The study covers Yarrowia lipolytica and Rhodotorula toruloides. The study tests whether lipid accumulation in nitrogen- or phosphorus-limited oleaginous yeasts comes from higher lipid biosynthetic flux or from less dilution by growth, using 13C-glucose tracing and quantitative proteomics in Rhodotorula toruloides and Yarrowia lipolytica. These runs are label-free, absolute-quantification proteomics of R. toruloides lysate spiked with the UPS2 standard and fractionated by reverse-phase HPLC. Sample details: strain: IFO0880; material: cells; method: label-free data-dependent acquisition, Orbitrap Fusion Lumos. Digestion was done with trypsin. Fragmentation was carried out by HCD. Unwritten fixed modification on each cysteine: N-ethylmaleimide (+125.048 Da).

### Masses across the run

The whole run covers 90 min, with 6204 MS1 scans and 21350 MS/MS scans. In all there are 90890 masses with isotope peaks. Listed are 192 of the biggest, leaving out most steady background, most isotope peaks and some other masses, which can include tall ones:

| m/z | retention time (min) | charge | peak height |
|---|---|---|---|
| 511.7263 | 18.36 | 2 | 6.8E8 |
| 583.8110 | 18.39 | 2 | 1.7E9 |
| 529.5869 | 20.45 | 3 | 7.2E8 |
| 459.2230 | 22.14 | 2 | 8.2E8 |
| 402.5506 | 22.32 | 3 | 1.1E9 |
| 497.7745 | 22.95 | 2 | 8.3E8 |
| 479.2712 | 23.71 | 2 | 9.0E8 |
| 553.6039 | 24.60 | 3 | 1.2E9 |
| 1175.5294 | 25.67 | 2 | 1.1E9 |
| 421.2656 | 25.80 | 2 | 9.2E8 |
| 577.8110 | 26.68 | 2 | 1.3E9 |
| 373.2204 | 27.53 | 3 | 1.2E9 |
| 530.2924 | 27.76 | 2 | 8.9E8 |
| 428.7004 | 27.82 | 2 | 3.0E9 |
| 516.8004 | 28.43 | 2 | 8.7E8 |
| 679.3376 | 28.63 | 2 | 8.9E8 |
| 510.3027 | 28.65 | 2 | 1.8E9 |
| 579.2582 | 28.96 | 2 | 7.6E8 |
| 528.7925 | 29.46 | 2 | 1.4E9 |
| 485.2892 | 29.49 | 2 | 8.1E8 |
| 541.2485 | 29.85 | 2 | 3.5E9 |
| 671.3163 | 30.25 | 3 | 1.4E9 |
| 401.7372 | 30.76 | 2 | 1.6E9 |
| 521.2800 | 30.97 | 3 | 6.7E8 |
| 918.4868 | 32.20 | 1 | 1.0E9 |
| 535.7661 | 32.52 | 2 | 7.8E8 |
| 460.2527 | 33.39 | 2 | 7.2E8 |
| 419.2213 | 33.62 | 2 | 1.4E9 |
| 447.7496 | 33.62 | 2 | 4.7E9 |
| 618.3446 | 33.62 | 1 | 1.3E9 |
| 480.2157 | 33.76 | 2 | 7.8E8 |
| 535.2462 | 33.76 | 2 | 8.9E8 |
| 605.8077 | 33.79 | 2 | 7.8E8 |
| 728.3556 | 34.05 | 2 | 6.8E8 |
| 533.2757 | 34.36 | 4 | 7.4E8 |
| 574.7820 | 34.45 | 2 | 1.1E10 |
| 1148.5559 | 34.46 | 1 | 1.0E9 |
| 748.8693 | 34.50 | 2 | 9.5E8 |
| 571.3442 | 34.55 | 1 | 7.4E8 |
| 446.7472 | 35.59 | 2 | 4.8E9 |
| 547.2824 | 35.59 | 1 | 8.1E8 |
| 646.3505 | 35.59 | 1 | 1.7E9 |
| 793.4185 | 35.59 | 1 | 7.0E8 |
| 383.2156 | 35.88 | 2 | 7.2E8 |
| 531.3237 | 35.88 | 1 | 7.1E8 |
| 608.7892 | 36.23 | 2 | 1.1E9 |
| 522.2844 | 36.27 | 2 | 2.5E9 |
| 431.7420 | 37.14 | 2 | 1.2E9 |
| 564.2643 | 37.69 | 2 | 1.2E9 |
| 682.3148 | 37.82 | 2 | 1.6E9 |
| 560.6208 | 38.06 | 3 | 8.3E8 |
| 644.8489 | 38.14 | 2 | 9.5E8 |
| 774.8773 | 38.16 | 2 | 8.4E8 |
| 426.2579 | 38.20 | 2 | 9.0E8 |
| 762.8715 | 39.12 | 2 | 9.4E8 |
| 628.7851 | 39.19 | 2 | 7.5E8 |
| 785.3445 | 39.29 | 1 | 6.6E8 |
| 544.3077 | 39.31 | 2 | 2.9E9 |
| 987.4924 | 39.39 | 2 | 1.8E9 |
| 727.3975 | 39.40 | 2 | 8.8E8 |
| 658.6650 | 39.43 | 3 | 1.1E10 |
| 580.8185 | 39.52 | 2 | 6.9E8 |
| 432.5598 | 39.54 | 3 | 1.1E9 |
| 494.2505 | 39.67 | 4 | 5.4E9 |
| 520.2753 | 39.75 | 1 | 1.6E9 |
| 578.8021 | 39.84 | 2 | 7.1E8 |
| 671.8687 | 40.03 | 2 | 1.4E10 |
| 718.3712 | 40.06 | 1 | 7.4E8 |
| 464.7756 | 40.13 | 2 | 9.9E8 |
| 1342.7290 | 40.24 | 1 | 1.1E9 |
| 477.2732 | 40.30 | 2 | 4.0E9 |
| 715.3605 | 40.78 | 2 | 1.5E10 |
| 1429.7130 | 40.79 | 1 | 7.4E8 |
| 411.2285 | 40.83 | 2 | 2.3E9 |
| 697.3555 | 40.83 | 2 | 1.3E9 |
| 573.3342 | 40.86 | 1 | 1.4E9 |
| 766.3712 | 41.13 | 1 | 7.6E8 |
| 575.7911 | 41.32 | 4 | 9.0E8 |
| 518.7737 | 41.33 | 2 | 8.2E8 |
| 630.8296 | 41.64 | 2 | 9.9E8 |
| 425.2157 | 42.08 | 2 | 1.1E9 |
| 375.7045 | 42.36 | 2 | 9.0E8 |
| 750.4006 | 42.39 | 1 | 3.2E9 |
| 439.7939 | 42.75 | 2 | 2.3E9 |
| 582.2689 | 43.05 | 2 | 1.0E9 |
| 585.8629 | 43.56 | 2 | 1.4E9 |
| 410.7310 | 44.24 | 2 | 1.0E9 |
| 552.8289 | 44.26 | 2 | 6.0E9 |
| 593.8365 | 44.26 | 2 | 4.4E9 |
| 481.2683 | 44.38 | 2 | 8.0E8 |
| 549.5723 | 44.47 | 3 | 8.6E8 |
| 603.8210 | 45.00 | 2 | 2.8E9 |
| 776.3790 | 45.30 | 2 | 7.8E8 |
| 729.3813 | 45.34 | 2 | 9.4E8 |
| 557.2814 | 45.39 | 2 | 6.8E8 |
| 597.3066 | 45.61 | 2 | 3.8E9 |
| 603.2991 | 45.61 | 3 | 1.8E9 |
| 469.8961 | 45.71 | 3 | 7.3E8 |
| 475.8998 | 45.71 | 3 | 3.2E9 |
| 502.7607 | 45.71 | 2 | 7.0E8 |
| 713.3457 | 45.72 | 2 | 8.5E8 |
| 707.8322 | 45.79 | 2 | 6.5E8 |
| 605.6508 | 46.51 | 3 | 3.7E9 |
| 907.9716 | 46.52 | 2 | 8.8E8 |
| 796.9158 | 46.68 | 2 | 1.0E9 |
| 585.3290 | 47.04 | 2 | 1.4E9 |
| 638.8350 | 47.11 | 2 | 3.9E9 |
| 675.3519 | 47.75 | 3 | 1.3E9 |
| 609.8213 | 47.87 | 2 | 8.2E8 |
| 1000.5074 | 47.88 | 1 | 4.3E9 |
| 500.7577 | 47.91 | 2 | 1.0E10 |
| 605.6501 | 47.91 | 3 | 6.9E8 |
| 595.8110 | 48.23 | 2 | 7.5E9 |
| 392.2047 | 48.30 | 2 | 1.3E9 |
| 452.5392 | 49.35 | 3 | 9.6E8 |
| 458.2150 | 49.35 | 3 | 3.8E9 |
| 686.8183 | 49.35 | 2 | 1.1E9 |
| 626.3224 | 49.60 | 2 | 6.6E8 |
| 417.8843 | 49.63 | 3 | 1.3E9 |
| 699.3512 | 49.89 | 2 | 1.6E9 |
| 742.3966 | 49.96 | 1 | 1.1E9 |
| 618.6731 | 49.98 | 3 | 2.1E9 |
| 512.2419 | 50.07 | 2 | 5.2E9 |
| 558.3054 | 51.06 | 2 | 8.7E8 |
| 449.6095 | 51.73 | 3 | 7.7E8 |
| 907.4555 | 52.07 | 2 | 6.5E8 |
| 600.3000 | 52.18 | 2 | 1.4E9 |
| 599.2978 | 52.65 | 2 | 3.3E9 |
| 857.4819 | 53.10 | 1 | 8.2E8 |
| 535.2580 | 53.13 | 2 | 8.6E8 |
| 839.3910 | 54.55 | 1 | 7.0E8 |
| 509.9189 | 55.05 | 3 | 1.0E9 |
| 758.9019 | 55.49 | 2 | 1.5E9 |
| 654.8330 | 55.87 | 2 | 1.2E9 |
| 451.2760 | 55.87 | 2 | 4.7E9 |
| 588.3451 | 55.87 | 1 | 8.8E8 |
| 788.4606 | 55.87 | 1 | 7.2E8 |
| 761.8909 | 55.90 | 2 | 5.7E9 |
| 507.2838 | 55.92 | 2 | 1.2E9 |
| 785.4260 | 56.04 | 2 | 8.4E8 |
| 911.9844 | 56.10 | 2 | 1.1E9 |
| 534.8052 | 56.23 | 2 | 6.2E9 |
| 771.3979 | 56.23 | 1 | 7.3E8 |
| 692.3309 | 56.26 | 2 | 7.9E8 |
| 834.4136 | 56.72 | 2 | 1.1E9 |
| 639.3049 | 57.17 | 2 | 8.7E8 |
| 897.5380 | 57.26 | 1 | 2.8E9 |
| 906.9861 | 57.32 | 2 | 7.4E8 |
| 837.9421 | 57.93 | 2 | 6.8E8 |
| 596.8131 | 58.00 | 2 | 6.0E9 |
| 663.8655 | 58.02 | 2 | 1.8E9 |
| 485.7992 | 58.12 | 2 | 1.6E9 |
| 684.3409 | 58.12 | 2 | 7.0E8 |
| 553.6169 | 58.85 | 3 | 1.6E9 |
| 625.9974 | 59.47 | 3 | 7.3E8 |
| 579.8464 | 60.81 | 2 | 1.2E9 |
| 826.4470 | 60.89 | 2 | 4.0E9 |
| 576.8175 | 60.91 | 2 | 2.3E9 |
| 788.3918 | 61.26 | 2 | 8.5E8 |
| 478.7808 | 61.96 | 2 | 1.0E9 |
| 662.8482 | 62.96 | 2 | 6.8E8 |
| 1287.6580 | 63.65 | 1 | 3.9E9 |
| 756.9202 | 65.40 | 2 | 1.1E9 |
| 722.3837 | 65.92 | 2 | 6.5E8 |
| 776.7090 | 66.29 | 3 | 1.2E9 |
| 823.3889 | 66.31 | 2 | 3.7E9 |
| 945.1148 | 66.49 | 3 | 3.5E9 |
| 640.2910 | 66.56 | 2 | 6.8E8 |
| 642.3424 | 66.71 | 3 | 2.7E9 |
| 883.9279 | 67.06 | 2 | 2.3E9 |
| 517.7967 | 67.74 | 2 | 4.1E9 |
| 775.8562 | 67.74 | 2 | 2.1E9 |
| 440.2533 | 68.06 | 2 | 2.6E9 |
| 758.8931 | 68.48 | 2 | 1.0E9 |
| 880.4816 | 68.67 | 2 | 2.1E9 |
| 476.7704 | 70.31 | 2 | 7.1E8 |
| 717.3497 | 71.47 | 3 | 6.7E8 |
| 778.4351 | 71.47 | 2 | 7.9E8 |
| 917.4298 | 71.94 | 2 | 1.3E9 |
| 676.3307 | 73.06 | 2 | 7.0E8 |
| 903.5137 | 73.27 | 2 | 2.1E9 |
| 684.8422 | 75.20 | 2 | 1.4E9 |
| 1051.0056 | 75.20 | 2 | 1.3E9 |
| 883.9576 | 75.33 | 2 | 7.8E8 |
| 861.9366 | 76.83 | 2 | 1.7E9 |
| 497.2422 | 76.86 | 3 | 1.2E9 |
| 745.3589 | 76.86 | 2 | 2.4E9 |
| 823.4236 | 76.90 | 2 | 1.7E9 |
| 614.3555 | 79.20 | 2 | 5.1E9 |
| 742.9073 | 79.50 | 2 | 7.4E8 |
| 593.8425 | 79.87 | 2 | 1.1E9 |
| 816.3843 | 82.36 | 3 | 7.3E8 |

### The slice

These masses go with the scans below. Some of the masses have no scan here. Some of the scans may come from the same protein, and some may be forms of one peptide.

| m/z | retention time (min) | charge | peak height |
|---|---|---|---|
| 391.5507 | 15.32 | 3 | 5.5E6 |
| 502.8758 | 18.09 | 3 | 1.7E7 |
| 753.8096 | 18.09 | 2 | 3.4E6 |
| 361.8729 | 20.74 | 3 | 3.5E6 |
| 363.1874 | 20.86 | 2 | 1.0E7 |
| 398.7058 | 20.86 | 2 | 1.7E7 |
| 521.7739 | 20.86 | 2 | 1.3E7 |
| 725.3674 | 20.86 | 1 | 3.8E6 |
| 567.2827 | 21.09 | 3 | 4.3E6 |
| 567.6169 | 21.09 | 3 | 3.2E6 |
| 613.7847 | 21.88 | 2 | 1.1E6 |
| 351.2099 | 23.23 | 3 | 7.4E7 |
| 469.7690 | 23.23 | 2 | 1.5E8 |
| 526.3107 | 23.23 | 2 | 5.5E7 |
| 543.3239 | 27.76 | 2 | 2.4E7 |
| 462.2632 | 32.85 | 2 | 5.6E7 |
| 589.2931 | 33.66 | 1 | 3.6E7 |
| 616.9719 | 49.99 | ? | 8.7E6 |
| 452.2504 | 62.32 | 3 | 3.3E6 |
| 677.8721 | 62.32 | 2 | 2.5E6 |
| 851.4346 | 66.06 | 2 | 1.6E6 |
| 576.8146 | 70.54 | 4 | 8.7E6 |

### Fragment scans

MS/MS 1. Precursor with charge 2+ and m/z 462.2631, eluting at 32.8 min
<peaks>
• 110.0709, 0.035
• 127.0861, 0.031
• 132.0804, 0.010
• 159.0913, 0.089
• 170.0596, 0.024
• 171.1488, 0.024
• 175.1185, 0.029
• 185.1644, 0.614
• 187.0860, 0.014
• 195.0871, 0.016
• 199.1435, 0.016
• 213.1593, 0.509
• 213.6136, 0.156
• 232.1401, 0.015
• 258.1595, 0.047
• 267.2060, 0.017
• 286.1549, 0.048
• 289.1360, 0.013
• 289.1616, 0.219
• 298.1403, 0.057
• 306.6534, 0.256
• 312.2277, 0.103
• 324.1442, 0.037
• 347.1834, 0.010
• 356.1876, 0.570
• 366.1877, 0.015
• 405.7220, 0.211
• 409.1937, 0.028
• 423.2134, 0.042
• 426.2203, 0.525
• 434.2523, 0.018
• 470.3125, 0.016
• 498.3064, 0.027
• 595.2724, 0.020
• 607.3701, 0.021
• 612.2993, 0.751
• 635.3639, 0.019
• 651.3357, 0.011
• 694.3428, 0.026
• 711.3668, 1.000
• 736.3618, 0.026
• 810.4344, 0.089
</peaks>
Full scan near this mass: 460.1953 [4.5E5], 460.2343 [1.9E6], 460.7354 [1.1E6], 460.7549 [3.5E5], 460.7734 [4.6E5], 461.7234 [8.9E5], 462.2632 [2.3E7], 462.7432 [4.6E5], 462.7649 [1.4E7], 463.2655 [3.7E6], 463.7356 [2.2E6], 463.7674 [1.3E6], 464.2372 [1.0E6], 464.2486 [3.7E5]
Suggested sequence: LVVWHGGR (confidence 99%)
Source protein: BY PROTMAP: gi|647397136|emb|CDR39931.1| RHTO0S04e12200g1_1 [Rhodosporidium toruloides] (FGENESH: predicted gene_8.481, A0A0K3CJT5)
Assignments:
y6 711.3668
y5 612.2993
a2 185.1644
y6 2+ 356.1876
y4 426.2203
b2 213.1593
y5 2+ 306.6534
y3 289.1616
y7 2+ 405.7220
y4 2+ 213.6136
b3 312.2277
W immonium 159.0913
y7 810.4344
y5-NH3 2+ 298.1403
internal VW 286.1549
internal VW-CO 258.1595
internal VWH 423.2134
internal WH 324.1442
H immonium 110.0709
y1 175.1185
y4-NH3 409.1937
b4 498.3064
y6-NH3 694.3428
internal VV-CO 171.1488
a5 607.3701
y5-NH3 595.2724
b5 635.3639
internal HG 195.0871
a4 470.3125
internal VV 199.1435
y2 232.1401

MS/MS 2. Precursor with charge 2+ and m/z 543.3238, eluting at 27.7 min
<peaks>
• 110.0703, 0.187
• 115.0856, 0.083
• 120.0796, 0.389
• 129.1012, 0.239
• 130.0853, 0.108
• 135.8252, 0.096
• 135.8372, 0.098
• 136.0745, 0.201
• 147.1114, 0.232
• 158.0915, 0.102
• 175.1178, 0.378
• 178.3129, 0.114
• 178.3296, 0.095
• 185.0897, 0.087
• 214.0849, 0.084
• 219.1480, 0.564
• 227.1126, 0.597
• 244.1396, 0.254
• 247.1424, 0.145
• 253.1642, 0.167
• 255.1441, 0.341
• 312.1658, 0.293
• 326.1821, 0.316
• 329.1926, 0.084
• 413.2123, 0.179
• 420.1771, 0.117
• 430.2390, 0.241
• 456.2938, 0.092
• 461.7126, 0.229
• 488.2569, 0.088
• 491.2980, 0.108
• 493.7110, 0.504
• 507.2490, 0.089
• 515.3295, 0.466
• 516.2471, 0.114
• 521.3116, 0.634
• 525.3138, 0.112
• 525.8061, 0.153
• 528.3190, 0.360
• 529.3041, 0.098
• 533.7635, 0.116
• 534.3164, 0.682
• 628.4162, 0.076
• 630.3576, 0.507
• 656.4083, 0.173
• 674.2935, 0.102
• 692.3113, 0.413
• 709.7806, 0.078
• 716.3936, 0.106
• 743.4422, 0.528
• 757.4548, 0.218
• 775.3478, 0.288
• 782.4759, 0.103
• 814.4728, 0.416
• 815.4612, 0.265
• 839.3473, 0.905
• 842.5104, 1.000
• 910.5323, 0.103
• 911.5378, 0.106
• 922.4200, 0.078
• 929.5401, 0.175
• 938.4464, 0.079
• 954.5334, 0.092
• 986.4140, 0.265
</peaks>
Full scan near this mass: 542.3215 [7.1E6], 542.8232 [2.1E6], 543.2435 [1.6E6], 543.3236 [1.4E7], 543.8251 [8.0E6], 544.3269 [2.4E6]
Suggested sequence: SRVITVTGPR (confidence 99%)
Source protein: BY PROTMAP: gi|647397136|emb|CDR39931.1| RHTO0S04e12200g1_1 [Rhodosporidium toruloides] (FGENESH: predicted gene_8.481, A0A0K3CJT5)
Assignments:
y8 842.5104
prec-H2O 2+ 534.3164
b2-NH3 227.1126
y7 743.4422
y6 630.3576
b8 814.4728
y1 175.1178
y2-NH3 255.1441
b3-NH3 326.1821
y3-NH3 312.1658
b2 244.1396
y4 430.2390
b7 757.4548
y4-NH3 413.2123
b6 656.4083
y9-NH3 2+ 491.2980
b9 911.5378
y1-NH3 158.0915
y5 529.3041
b4 456.2938
y3 329.1926
a6 628.4162

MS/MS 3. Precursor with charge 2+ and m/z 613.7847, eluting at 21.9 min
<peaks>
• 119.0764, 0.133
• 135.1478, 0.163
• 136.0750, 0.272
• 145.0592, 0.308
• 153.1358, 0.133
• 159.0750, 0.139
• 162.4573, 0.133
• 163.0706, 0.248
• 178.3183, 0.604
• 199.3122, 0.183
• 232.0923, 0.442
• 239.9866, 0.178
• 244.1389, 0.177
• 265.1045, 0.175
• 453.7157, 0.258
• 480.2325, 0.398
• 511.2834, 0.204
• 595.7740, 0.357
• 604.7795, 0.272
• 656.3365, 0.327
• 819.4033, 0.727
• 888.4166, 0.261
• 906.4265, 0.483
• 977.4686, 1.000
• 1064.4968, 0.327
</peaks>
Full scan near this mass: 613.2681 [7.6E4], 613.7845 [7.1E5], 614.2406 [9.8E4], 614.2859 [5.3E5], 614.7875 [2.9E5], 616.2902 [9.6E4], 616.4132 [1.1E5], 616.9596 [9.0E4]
Suggested sequence: SRPESVYSASGS (confidence 99%)
Source protein: Uncharacterized protein (FGENESH: predicted gene_5.106, A0A0K3CDS1)
Assignments:
b9 977.4686
b7 819.4033
b8 906.4265
y3-H2O 232.0923
b9-H2O 2+ 480.2325
b10 1064.4968
b6 656.3365
y2-H2O 145.0592
Y immonium 136.0750
prec-H2O 2+ 604.7795
b8-H2O 888.4166
b8 2+ 453.7157
y2 163.0706
b2 244.1389
internal SA 159.0750

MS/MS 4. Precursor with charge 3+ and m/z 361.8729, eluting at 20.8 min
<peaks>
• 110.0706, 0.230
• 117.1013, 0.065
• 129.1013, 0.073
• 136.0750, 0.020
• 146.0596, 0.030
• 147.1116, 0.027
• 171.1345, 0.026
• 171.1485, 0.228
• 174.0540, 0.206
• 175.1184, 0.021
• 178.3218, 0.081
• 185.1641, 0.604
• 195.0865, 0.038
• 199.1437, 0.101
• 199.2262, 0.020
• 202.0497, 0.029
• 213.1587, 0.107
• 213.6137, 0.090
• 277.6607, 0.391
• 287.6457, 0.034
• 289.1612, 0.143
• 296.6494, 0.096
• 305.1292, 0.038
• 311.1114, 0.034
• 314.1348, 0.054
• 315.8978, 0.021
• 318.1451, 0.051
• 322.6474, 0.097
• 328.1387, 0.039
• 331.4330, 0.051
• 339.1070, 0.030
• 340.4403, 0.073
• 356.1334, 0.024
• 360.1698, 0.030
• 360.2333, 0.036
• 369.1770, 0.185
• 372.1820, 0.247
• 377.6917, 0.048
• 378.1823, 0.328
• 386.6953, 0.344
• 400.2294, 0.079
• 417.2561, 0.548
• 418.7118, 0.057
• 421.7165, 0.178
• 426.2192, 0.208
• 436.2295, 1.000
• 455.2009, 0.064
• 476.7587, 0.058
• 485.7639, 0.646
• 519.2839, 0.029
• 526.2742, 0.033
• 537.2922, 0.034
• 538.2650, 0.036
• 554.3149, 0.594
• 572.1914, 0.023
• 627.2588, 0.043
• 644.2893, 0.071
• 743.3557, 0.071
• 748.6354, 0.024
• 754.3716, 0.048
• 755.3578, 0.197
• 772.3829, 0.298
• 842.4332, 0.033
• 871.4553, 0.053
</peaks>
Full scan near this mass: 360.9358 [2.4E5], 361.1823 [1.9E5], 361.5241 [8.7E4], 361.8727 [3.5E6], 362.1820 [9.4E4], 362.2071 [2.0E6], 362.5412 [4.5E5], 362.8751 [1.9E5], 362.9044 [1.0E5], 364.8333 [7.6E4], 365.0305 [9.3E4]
Against scan 1, this peptide measures about 160.09 Da heavier. Shared peaks include scan 1's b2. Shifted by that mass, divided by the ion's charge: scan 1's y5 to 772.3829 (y6 here), y5 2+ to 386.6953 (y6 2+ here), y6 to 871.4553 (y7 here), y6 2+ to 436.2295 (y7 2+ here), y7 2+ to 485.7639 (y8 2+ here).
Suggested sequence: LVVW[+31.9898]HGGRK (confidence 90%)
Source protein: BY PROTMAP: gi|647397136|emb|CDR39931.1| RHTO0S04e12200g1_1 [Rhodosporidium toruloides] (FGENESH: predicted gene_8.481, A0A0K3CJT5)
Assignments:
y7 2+ 436.2295
y8 2+ 485.7639
a2 185.1641
y5 554.3149
y4 417.2561
y5 2+ 277.6607
y6 2+ 386.6953
y6-NH3 2+ 378.1823
y6 772.3829
H immonium 110.0706
internal VV-CO 171.1485
y6-NH3 755.3578
b2 213.1587
internal VV 199.1437
y4-NH3 400.2294
y1-H2O 129.1013
internal VW[+31.9898]H 455.2009
y7 871.4553
internal VW[+31.9898] 318.1451
internal W[+31.9898]H-CO 328.1387
internal HG 195.0865
y3 360.2333
y5-NH3 537.2922
y1 147.1116
internal W[+31.9898]H 356.1334

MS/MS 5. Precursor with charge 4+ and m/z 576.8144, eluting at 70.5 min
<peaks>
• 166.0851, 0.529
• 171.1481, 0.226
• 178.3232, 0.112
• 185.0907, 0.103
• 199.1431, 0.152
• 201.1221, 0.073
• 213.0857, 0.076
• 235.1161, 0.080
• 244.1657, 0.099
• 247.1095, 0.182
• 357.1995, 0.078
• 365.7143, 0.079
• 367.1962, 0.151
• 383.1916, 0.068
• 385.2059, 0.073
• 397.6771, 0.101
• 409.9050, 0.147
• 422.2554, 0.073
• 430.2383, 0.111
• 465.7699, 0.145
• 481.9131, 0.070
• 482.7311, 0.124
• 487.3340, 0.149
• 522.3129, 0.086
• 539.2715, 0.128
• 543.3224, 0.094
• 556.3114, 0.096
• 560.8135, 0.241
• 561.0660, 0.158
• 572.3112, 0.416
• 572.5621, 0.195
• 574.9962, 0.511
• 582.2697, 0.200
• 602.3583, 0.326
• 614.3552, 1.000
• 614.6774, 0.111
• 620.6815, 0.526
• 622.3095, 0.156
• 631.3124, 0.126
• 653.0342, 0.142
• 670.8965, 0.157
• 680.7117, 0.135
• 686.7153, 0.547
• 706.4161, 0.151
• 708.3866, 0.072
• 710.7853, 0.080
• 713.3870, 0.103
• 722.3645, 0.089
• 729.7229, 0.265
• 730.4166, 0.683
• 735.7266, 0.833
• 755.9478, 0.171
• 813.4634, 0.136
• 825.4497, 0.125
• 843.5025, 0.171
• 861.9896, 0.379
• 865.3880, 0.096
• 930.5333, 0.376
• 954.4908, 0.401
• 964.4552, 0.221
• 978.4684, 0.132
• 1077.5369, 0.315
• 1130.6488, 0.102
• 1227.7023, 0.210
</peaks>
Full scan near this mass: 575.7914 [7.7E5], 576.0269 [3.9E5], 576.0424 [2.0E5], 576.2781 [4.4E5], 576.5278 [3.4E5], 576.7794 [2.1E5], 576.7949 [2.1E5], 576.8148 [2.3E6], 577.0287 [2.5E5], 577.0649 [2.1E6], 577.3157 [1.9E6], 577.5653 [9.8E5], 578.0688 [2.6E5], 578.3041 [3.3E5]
Suggested sequence: VM[+15.9949]TPHPDVALPSLSIQDALRK (confidence 99%)
Source protein: Uncharacterized protein (FGENESH: predicted gene_5.106, A0A0K3CDS1)
Assignments:
y11 2+ 614.3552
y20 3+ 735.7266
y6 730.4166
y19 3+ 686.7153
y17 3+ 620.6815
y16 3+ 574.9962
prec-H2O 4+ 572.3112
y16 2+ 861.9896
y8 930.5333
y5 602.3583
b10 1077.5369
prec-CH4SO 4+ 560.8135
b9 964.4552
y11 1227.7023
b5 582.2697
prec-NH3 4+ 572.5621
b2 247.1095
y14 2+ 755.9478
y7 843.5025
prec-CH4SO 4+ isotope 561.0660
y12 2+ 670.8965
b12-H2O 2+ 622.3095
y13 2+ 706.4161
y4 487.3340
y11 3+ 409.9050
y8 2+ 465.7699
y18 3+ 653.0342
y15 2+ 813.4634
b10 2+ 539.2715
b12 2+ 631.3124
b9 2+ 482.7311
internal PS 185.0907
y6-NH3 713.3870
y10 1130.6488
b7 2+ 397.6771
b14-H2O 2+ 722.3645
y9 2+ 522.3129
internal PH 235.1161
y6 2+ 365.7143
y6-NH3 2+ 357.1995
internal PD 213.0857
internal PSLS 385.2059
internal SL 201.1221
y7 2+ 422.2554
internal PDVA 383.1916

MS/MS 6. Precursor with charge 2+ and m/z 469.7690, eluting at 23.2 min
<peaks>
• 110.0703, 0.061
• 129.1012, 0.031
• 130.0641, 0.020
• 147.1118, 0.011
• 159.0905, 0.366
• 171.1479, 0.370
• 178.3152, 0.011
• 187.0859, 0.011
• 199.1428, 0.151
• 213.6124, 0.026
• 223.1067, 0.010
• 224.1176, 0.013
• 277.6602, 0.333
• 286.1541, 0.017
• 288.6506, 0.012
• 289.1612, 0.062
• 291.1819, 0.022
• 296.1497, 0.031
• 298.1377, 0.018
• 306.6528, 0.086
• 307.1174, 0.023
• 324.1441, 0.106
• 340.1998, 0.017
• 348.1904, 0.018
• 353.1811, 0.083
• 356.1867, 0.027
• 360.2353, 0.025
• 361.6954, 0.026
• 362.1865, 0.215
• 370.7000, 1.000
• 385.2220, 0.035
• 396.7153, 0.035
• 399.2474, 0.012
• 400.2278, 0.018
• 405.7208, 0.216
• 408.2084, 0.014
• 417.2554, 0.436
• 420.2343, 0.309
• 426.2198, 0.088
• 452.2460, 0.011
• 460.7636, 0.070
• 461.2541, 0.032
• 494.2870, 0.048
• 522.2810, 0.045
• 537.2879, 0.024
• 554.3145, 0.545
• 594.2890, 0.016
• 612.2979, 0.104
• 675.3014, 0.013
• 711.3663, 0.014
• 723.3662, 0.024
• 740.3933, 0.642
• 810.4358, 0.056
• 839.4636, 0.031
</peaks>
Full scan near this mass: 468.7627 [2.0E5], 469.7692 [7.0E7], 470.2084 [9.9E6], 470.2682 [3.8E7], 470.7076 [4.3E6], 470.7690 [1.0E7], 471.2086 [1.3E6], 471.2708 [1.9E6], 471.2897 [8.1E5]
Compared with scan 4, the neutral mass is about 145.07 Da lighter. Shared peaks include scan 4's y1, y3, y4, y5 and y5 2+.
Suggested sequence: VVWHGGRK (confidence 99%)
Source protein: BY PROTMAP: gi|647397136|emb|CDR39931.1| RHTO0S04e12200g1_1 [Rhodosporidium toruloides] (FGENESH: predicted gene_8.481, A0A0K3CJT5)
Assignments:
y6 2+ 370.7000
y6 740.3933
y5 554.3145
y4 417.2554
a2 171.1479
W immonium 159.0905
y5 2+ 277.6602
y7 2+ 420.2343
y6-NH3 2+ 362.1865
b2 199.1428
internal WH 324.1441
prec-H2O 2+ 460.7636
H immonium 110.0703
a4 494.2870
b4 522.2810
b7 2+ 396.7153
b3 385.2220
prec-NH3 2+ 461.2541
internal WH-CO 296.1497
y7 839.4636
y1-H2O 129.1012
y3 360.2353
y5-NH3 537.2879
y6-NH3 723.3662
y4-NH3 400.2278
internal VW 286.1541
internal HGGR 408.2084
y4-H2O 399.2474
y1 147.1118

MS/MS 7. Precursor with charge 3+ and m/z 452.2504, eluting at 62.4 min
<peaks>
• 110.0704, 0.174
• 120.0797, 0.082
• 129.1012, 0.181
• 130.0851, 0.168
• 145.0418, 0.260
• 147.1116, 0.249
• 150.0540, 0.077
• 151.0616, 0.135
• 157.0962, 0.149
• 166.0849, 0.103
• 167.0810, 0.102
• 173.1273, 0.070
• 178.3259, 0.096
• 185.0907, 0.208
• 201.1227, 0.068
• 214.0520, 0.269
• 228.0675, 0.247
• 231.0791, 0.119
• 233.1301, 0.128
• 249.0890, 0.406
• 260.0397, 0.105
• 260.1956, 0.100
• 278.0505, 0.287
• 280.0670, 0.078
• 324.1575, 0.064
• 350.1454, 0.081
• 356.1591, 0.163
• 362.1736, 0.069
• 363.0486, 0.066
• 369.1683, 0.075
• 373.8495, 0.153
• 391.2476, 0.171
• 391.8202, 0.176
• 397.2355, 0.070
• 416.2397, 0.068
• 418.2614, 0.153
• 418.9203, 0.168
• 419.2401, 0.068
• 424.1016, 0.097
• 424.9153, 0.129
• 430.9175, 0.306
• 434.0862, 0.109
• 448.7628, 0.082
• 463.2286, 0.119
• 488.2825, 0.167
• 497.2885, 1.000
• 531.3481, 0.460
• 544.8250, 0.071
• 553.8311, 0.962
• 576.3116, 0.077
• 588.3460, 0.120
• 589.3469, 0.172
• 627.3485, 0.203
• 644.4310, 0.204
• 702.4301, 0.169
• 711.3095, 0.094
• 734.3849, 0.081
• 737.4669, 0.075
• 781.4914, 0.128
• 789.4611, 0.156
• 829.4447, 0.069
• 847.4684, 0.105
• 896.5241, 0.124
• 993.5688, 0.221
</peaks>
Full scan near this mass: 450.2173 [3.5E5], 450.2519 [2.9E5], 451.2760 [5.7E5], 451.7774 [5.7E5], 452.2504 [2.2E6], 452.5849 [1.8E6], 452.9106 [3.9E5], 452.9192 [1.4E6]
Suggested sequence: TM[+15.9949]LPDHILSALK (confidence 99%)
Source protein: Histone-fold-containing protein (AAT19DRAFT_14947, A0A2T0A9A7)
Assignments:
y9 2+ 497.2885
y10 2+ 553.8311
y5 531.3481
b2 249.0890
prec-CH4SO 3+ 430.9175
y1 147.1116
y9 993.5688
b2-CH4SO 185.0907
y6 644.4310
y11 2+ 627.3485
y1-H2O 129.1012
H immonium 110.0704
y7 2+ 391.2476
y1-NH3 130.0851
y9-H2O 2+ 488.2825
b6 2+ 356.1591
y4 418.2614
y7 781.4914
y8 896.5241
internal LPDH 463.2286
b2-H2O 231.0791
y2 260.1956
b6 711.3095
y8 2+ 448.7628
internal PDH 350.1454
internal PDHIL 576.3116
y10-H2O 2+ 544.8250
b3 362.1736
y4-NH3 2+ 201.1227

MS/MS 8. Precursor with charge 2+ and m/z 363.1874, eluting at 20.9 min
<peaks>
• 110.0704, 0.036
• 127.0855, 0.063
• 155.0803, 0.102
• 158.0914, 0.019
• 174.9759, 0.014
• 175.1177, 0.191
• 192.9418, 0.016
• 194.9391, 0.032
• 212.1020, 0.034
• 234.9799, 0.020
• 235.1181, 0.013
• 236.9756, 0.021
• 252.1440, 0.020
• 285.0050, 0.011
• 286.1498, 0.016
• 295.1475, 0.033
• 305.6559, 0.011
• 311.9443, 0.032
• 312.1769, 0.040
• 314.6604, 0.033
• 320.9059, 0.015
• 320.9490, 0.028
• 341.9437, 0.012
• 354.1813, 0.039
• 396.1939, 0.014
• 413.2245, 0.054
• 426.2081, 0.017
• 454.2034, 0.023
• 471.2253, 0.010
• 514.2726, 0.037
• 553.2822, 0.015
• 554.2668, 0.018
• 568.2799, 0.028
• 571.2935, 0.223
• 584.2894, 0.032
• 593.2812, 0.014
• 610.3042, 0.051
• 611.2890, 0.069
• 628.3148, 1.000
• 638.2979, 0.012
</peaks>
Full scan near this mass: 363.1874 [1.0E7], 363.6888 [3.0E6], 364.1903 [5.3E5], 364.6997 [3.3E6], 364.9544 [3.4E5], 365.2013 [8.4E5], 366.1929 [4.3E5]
Suggested sequence: PGGTTHR (confidence 99%)
Source protein: Uncharacterized protein (FGENESH: predicted gene_5.106, A0A0K3CDS1)
Assignments:
y6 628.3148
y5 571.2935
y1 175.1177
b2 155.0803
y6-NH3 611.2890
a2 127.0855
y3 413.2245
y6-H2O 610.3042
y2 312.1769
prec-H2O 2+ 354.1813
y4 514.2726
H immonium 110.0704
b3 212.1020
y6 2+ 314.6604
y2-NH3 295.1475
y1-NH3 158.0914
y5-NH3 554.2668
y5 2+ 286.1498
y5-H2O 553.2822
y6-H2O 2+ 305.6559

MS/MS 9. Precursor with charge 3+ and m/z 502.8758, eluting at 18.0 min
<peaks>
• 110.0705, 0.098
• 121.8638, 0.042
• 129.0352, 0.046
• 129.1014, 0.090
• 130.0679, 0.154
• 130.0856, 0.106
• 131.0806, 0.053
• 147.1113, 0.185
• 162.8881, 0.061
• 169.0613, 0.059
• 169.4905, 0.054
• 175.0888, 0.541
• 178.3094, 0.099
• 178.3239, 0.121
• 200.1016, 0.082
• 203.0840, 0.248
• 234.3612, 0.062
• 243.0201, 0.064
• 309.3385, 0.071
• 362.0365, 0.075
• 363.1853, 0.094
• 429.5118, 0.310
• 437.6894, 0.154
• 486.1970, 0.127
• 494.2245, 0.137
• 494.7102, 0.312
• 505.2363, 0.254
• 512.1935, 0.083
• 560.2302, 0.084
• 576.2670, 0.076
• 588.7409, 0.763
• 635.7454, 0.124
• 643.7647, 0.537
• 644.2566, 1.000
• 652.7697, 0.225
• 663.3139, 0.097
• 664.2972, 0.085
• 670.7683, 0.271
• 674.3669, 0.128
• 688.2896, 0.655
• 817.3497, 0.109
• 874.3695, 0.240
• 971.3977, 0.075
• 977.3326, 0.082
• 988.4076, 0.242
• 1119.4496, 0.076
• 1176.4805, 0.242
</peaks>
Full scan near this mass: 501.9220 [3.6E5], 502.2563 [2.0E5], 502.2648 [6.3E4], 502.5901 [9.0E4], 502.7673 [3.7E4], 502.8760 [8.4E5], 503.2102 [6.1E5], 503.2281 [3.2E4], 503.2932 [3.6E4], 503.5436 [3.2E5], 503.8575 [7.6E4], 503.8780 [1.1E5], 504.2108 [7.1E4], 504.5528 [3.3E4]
Suggested sequence: MAQGMNGGHEMSEK (confidence 99%)
Source protein: Ammonium transporter (FGENESH: predicted gene_4.115, A0A0K3CC54)
Assignments:
y12-NH3 2+ 644.2566
y11 2+ 588.7409
y13 2+ 688.2896
a2 175.0888
y12-H2O 2+ 643.7647
y9 2+ 494.7102
b2 203.0840
y9 988.4076
y11 1176.4805
y8 874.3695
y12 2+ 652.7697
y1 147.1113
y2-NH3 2+ 130.0679
y8 2+ 437.6894
y4 494.2245
y9-NH3 2+ 486.1970
y7 817.3497
y1-NH3 130.0856
H immonium 110.0705
y3 363.1853
y1-H2O 129.1014
y10 2+ 560.2302
internal AQ 200.1016
y10 1119.4496
y9-NH3 971.3977

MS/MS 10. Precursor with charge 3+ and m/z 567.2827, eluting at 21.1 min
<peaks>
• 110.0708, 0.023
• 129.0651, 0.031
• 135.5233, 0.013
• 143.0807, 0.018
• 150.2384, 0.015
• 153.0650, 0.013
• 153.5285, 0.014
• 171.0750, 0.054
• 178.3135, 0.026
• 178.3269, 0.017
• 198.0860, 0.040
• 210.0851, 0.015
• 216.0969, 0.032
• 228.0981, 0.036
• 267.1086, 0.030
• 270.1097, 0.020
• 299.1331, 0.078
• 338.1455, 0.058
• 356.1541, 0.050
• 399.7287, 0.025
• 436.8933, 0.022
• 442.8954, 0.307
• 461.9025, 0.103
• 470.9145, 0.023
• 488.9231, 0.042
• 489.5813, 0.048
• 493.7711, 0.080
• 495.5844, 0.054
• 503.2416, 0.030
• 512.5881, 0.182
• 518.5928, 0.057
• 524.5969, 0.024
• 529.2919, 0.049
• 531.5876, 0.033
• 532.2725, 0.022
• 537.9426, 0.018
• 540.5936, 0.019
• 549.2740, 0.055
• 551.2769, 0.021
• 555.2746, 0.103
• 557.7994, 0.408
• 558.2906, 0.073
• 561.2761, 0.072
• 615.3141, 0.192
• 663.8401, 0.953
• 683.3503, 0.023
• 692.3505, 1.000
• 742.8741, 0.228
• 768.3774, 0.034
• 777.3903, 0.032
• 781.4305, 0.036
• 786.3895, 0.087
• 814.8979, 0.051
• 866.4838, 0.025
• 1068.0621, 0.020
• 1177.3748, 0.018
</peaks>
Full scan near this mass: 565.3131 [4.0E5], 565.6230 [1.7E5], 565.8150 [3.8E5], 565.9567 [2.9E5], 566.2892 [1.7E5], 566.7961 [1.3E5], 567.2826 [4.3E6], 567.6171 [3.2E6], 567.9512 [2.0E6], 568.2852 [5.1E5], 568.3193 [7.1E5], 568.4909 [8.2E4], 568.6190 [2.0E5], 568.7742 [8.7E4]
Suggested sequence: AGSTGPDGASTPVRPSSR (confidence 99%)
Source protein: non-specific serine/threonine protein kinase (FGENESH: predicted gene_14.124, A0A0K3CNZ4)
Assignments:
y14 2+ 692.3505
y13 2+ 663.8401
y11 2+ 557.7994
y15 2+ 742.8741
y12 2+ 615.3141
y16 2+ 786.3895
y9 2+ 493.7711
b4-H2O 299.1331
prec-H2O 3+ 561.2761
y15 3+ 495.5844
y17 2+ 814.8979
b5-H2O 356.1541
y10 2+ 529.2919
b3-H2O 198.0860
y7-NH3 781.4305
b3 216.0969
y16-H2O 2+ 777.3903
b2 129.0651
y7 2+ 399.7287
y16 3+ 524.5969
y14-H2O 2+ 683.3503
internal GPD 270.1097

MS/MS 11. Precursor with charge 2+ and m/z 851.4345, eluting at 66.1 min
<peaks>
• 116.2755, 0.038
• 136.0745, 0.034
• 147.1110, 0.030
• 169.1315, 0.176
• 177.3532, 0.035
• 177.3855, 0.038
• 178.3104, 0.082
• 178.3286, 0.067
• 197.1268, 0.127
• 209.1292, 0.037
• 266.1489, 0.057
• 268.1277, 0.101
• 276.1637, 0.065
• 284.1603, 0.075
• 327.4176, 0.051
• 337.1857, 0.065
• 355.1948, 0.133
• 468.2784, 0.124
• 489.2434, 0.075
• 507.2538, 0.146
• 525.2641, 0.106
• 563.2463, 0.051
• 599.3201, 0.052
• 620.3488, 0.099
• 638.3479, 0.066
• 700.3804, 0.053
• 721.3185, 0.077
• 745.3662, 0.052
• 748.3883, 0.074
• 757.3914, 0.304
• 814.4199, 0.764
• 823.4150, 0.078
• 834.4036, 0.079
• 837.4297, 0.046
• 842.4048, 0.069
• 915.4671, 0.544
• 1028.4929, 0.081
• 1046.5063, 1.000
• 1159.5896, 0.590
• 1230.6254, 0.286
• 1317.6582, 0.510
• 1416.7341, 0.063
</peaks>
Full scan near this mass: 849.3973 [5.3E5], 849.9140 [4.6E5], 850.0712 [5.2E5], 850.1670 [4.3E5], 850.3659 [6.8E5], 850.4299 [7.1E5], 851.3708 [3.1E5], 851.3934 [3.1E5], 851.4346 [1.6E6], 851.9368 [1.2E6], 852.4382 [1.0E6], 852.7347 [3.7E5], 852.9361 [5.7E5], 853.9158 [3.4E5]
Suggested sequence: STPVSAIMTPNPMVTR (confidence 99%)
Source protein: Uncharacterized protein (FGENESH: predicted gene_5.106, A0A0K3CDS1)
Assignments:
y9 1046.5063
y7 814.4199
y10 1159.5896
y8 915.4671
y12 1317.6582
y14 2+ 757.3914
y11 1230.6254
internal PV-CO 169.1315
internal PVSA 355.1948
internal PV 197.1268
internal PVSAI 468.2784
b6-H2O 525.2641
b3-H2O 268.1277
y9-H2O 1028.4929
y4-NH3 489.2434
internal PVS 284.1603
y14-H2O 2+ 748.3883
b7-H2O 638.3479
y2 276.1637
y13 1416.7341
internal PVS-H2O 266.1489
internal PVSAIM 599.3201

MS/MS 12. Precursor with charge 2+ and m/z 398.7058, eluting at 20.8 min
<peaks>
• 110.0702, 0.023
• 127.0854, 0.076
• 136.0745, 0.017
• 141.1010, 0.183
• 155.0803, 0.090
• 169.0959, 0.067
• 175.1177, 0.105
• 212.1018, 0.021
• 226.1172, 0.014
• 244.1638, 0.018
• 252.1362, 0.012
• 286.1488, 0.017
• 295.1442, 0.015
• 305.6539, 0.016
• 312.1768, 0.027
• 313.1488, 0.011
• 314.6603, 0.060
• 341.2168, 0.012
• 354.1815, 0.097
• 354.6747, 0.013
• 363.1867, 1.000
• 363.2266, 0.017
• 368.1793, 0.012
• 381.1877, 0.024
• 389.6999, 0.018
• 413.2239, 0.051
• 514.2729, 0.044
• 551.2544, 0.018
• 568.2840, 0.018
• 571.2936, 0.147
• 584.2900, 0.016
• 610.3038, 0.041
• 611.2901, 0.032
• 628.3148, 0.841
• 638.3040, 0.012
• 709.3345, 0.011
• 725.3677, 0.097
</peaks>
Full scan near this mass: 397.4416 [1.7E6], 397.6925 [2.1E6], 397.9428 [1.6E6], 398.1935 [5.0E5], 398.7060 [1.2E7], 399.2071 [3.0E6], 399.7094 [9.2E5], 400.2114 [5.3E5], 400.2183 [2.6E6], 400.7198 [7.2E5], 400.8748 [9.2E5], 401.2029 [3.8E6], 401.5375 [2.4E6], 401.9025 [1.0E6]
Compared with scan 8, the neutral mass is about 71.04 Da heavier. The two peak together, so the shorter may have broken off the longer in the ion source. The peaks in common include scan 8's y1, y2, y3, y4, y5, y5 2+, y6 and y6 2+. Shifted by that mass: scan 8's b2 to 226.1172 (b3 here).
Suggested sequence: APGGTTHR (confidence 99%)
Source protein: Uncharacterized protein (FGENESH: predicted gene_5.106, A0A0K3CDS1)
Assignments:
y7 2+ 363.1867
y6 628.3148
a2 141.1010
y5 571.2936
y1 175.1177
y7 725.3677
y7-H2O 2+ 354.1815
internal PG 155.0803
internal PG-CO 127.0854
b2 169.0959
y6 2+ 314.6603
y3 413.2239
y4 514.2729
y6-H2O 610.3038
y6-NH3 611.2901
y2 312.1768
H immonium 110.0702
internal PGG 212.1018
internal PGGTTH 551.2544
prec-H2O 2+ 389.6999
y5 2+ 286.1488
y6-H2O 2+ 305.6539
b3 226.1172
y7-NH3 2+ 354.6747
internal PGGT 313.1488

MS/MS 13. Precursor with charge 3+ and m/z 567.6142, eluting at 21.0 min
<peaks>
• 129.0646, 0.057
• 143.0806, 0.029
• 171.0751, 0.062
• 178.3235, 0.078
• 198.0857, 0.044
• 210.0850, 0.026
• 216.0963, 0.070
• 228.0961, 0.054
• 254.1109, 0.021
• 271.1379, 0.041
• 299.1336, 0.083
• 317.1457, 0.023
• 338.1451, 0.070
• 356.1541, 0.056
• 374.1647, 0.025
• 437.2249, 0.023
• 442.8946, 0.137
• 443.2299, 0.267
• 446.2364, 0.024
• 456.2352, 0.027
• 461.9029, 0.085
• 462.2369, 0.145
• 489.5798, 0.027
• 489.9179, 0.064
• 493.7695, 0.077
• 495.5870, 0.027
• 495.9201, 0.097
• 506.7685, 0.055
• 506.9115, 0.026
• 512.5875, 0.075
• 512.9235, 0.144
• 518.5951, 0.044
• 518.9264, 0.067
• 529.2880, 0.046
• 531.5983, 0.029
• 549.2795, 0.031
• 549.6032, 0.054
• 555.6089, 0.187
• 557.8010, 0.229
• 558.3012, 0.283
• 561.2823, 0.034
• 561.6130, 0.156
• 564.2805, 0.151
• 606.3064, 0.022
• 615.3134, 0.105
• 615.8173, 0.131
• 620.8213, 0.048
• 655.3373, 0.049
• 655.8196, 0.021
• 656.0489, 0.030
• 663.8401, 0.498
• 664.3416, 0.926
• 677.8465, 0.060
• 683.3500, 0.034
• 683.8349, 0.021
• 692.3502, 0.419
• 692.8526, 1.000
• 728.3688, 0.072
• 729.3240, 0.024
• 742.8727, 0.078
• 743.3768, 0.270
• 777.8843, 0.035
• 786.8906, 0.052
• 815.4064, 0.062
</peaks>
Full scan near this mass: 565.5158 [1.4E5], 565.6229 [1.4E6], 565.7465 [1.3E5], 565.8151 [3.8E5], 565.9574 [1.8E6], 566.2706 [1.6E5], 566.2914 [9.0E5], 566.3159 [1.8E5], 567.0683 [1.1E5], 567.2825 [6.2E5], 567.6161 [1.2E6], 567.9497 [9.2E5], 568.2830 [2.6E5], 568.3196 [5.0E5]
Suggested sequence: AGSTGPDGASTPVRPSSR isolated at M+1 (confidence 99%)
Source protein: non-specific serine/threonine protein kinase (FGENESH: predicted gene_14.124, A0A0K3CNZ4)
Assignments:
y14 2+ isotope 692.8526
y13 2+ isotope 664.3416
y13 2+ 663.8401
y14 2+ 692.3502
y11 2+ isotope 558.3012
y15 2+ isotope 743.3768
y11 2+ 557.8010
prec-NH3 3+ 561.6130
y12 2+ isotope 615.8173
y12 2+ 615.3134
y15 3+ isotope 495.9201
b4-H2O 299.1336
y15 2+ 742.8727
y9 2+ 493.7695
b3 216.0963
b2 129.0646
b5-H2O 356.1541
y10 2+ 529.2880
b3-H2O 198.0857
y16-NH3 2+ 777.8843
prec-H2O 3+ 561.2823
y14-H2O 2+ 683.3500
y11-NH3 2+ 549.2795
y15 3+ 495.5870
b5 374.1647
y4 446.2364
b4 317.1457
y12-H2O 2+ 606.3064
y14-NH3 2+ 683.8349

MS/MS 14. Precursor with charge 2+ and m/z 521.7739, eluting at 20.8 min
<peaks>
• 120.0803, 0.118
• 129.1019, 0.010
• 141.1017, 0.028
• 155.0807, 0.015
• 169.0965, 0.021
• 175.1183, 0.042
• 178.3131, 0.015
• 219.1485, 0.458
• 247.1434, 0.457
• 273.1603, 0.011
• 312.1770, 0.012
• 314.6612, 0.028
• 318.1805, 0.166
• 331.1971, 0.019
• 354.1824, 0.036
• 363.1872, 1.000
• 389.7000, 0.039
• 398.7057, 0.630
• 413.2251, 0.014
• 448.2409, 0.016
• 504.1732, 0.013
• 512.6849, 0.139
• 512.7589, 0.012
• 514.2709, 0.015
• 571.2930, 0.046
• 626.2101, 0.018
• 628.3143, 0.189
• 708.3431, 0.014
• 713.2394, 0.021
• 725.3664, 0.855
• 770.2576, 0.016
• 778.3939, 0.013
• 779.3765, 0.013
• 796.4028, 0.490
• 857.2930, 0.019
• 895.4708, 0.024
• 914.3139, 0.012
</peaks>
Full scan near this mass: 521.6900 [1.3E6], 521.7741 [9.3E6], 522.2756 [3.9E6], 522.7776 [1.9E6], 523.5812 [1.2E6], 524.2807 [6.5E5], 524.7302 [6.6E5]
Against scan 12, this peptide measures about 246.14 Da heavier. The two peak together, so the shorter may have broken off the longer in the ion source. Recurring here: that scan's y2, y3, y4, y5, y6, y6 2+, y7 and y7 2+.
Suggested sequence: FVAPGGTTHR (confidence 99%)
Source protein: Uncharacterized protein (FGENESH: predicted gene_5.106, A0A0K3CDS1)
Assignments:
y7 2+ 363.1872
y7 725.3664
y8 2+ 398.7057
y8 796.4028
a2 219.1485
b2 247.1434
y6 628.3143
b3 318.1805
F immonium 120.0803
y5 571.2930
y1 175.1183
y8-H2O 2+ 389.7000
y7-H2O 2+ 354.1824
y6 2+ 314.6612
internal AP-CO 141.1017
y9 895.4708
internal AP 169.0965
y9 2+ 448.2409
y4 514.2709
internal PG 155.0807
y7-NH3 708.3431
y3 413.2251
y8-H2O 778.3939
y8-NH3 779.3765
y2 312.1770

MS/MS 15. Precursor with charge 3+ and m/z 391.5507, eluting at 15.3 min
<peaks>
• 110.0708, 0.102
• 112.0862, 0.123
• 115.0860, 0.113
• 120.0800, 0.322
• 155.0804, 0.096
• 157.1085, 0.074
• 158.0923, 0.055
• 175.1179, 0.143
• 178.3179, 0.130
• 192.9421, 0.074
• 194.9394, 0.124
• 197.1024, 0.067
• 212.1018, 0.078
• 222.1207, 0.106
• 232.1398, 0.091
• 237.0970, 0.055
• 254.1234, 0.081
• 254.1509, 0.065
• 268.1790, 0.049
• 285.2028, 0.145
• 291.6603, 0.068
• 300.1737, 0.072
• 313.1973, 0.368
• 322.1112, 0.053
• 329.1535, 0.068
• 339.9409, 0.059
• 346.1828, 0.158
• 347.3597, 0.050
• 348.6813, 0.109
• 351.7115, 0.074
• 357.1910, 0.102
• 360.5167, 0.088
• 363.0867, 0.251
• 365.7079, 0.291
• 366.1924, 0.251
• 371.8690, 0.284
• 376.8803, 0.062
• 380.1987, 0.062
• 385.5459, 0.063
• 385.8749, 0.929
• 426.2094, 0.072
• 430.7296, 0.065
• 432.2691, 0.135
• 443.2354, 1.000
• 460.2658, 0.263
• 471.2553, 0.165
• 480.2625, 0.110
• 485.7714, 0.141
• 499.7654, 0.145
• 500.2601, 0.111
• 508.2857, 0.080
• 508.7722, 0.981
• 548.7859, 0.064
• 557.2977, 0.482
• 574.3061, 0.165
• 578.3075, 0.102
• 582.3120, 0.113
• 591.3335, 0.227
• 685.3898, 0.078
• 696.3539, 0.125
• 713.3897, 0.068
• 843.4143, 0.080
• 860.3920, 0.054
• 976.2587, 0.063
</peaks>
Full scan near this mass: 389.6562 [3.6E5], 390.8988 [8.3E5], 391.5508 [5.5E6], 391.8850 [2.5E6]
Suggested sequence: RGVFNRPNGR (confidence 99%)
Source protein: Sidoreflexin (RHTO0S_04e12992g, A0A061AXB9)
Assignments:
y4 443.2354
y9 2+ 508.7722
prec-NH3 3+ 385.8749
b3 313.1973
F immonium 120.0800
b6 2+ 365.7079
b4 460.2658
b5 574.3061
b8 2+ 471.2553
y3 346.1828
b9 2+ 499.7654
a3 285.2028
y1 175.1179
a4 432.2691
y6-NH3 696.3539
R-NH3 immonium 112.0862
y5-NH3 582.3120
y9-NH3 2+ 500.2601
y8 2+ 480.2625
y6-NH3 2+ 348.6813
y4 2+ 222.1207
y6 2+ 357.1910
y2 232.1398
y7-NH3 843.4143
internal PN 212.1018
y1-H2O 157.1085
y5 2+ 300.1737
y4-NH3 426.2094
y5-NH3 2+ 291.6603
y3-NH3 329.1535
b2-NH3 197.1024
y7 2+ 430.7296
prec-H2O 3+ 385.5459
y1-NH3 158.0923

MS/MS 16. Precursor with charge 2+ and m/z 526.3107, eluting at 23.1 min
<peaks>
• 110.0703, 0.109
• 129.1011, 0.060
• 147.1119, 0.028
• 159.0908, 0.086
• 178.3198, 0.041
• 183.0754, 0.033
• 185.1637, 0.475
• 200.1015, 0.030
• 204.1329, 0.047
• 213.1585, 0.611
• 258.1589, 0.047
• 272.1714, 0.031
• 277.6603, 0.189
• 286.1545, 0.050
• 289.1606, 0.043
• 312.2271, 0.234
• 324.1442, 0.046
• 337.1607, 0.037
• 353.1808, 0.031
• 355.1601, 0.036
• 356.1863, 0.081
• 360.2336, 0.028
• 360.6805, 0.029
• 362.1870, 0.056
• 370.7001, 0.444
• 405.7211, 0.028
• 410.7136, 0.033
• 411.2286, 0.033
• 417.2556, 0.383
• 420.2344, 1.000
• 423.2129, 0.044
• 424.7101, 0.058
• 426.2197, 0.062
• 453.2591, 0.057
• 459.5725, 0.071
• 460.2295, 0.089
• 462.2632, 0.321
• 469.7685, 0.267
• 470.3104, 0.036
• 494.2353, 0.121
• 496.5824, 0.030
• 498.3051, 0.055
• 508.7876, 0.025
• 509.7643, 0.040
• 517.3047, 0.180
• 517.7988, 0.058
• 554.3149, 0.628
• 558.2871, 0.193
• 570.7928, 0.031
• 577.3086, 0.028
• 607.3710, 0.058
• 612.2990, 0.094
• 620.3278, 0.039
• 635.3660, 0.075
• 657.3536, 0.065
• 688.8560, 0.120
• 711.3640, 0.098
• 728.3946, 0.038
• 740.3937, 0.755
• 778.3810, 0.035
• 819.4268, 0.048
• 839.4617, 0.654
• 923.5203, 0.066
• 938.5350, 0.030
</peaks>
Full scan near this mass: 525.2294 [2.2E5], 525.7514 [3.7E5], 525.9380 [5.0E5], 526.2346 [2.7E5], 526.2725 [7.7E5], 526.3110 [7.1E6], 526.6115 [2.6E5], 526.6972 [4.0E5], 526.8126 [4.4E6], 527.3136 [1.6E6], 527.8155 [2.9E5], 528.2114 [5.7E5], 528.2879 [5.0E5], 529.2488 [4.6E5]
Relative to scan 4, this peptide measures about 31.99 Da lighter. Recurring here: scan 4's b2, y1, y3, y4, y5 and y5 2+. Moved by the same mass, divided by the ion's charge: that scan's y6 to 740.3937, y6 2+ to 370.7001, y7 to 839.4617, y7 2+ to 420.2344, y8 2+ to 469.7685.
Suggested sequence: LVVWHGGRK (confidence 99%)
Source protein: BY PROTMAP: gi|647397136|emb|CDR39931.1| RHTO0S04e12200g1_1 [Rhodosporidium toruloides] (FGENESH: predicted gene_8.481, A0A0K3CJT5)
Assignments:
y7 2+ 420.2344
y6 740.3937
y7 839.4617
y5 554.3149
b2 213.1585
a2 185.1637
y6 2+ 370.7001
y4 417.2556
y8 2+ 469.7685
b3 312.2271
y5 2+ 277.6603
prec-H2O 2+ 517.3047
H immonium 110.0703
W immonium 159.0908
b5 635.3660
y1-H2O 129.1011
a5 607.3710
prec-NH3 2+ 517.7988
b8 2+ 453.2591
y6-NH3 2+ 362.1870
b4 498.3051
internal VW 286.1545
internal VW-CO 258.1589
internal WH 324.1442
internal VWH 423.2129
a4 470.3104
y8 938.5350
y3 360.2336
y1 147.1119

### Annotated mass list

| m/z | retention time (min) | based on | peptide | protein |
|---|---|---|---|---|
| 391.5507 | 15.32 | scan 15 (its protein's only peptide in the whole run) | RGVFNRPNGR | Sidoreflexin (A0A061AXB9) (rests on one peptide) |
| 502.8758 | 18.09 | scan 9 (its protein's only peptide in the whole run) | MAQGMNGGHEMSEK | Ammonium transporter (A0A0K3CC54) (rests on one peptide) |
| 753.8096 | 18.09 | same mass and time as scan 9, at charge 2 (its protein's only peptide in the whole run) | MAQGMNGGHEMSEK | Ammonium transporter (A0A0K3CC54) (rests on one peptide) |
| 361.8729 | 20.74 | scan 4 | LVVW[+31.9898]HGGRK | BY PROTMAP: gi|647397136|emb|CDR39931.1| RHTO0S04e12200g1_1 [Rhodosporidium toruloides] (A0A0K3CJT5) |
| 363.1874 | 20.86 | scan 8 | PGGTTHR | Uncharacterized protein (A0A0K3CDS1) |
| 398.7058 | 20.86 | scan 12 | APGGTTHR | Uncharacterized protein (A0A0K3CDS1) |
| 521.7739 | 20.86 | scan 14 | FVAPGGTTHR | Uncharacterized protein (A0A0K3CDS1) |
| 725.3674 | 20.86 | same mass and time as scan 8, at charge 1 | PGGTTHR | Uncharacterized protein (A0A0K3CDS1) |
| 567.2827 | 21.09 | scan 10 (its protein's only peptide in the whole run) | AGSTGPDGASTPVRPSSR | non-specific serine/threonine protein kinase (A0A0K3CNZ4) (rests on one peptide) |
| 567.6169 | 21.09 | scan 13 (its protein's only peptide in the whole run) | AGSTGPDGASTPVRPSSR isolated at M+1 | non-specific serine/threonine protein kinase (A0A0K3CNZ4) (rests on one peptide) |
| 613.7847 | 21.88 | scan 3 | SRPESVYSASGS | Uncharacterized protein (A0A0K3CDS1) |
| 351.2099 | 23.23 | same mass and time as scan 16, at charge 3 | LVVWHGGRK | BY PROTMAP: gi|647397136|emb|CDR39931.1| RHTO0S04e12200g1_1 [Rhodosporidium toruloides] (A0A0K3CJT5) |
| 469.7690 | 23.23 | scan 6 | VVWHGGRK | BY PROTMAP: gi|647397136|emb|CDR39931.1| RHTO0S04e12200g1_1 [Rhodosporidium toruloides] (A0A0K3CJT5) |
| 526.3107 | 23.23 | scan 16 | LVVWHGGRK | BY PROTMAP: gi|647397136|emb|CDR39931.1| RHTO0S04e12200g1_1 [Rhodosporidium toruloides] (A0A0K3CJT5) |
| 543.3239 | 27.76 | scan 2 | SRVITVTGPR | BY PROTMAP: gi|647397136|emb|CDR39931.1| RHTO0S04e12200g1_1 [Rhodosporidium toruloides] (A0A0K3CJT5) |
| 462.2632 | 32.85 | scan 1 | LVVWHGGR | BY PROTMAP: gi|647397136|emb|CDR39931.1| RHTO0S04e12200g1_1 [Rhodosporidium toruloides] (A0A0K3CJT5) |
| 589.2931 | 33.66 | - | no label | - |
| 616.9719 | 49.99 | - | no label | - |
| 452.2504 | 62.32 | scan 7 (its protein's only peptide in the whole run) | TM[+15.9949]LPDHILSALK | Histone-fold-containing protein (A0A2T0A9A7) (rests on one peptide) |
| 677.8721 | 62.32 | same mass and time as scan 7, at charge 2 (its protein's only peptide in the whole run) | TM[+15.9949]LPDHILSALK | Histone-fold-containing protein (A0A2T0A9A7) (rests on one peptide) |
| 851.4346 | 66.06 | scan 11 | STPVSAIMTPNPMVTR | Uncharacterized protein (A0A0K3CDS1) |
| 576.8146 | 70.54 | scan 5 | VM[+15.9949]TPHPDVALPSLSIQDALRK | Uncharacterized protein (A0A0K3CDS1) |

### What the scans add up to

- Scans 1, 2, 4, 6 and 16: 4 peptides of BY PROTMAP: gi|647397136|emb|CDR39931.1| RHTO0S04e12200g1_1 [Rhodosporidium toruloides] (FGENESH: predicted gene_8.481, A0A0K3CJT5). These scans cover residues 22-31 and 63-71 of its 200 residues.
- Scans 3, 5, 8, 11, 12 and 14: 6 peptides of Uncharacterized protein (FGENESH: predicted gene_5.106, A0A0K3CDS1). These scans cover residues 803-814, 961-976, 1142-1162 and 1323-1332 of its 1559 residues.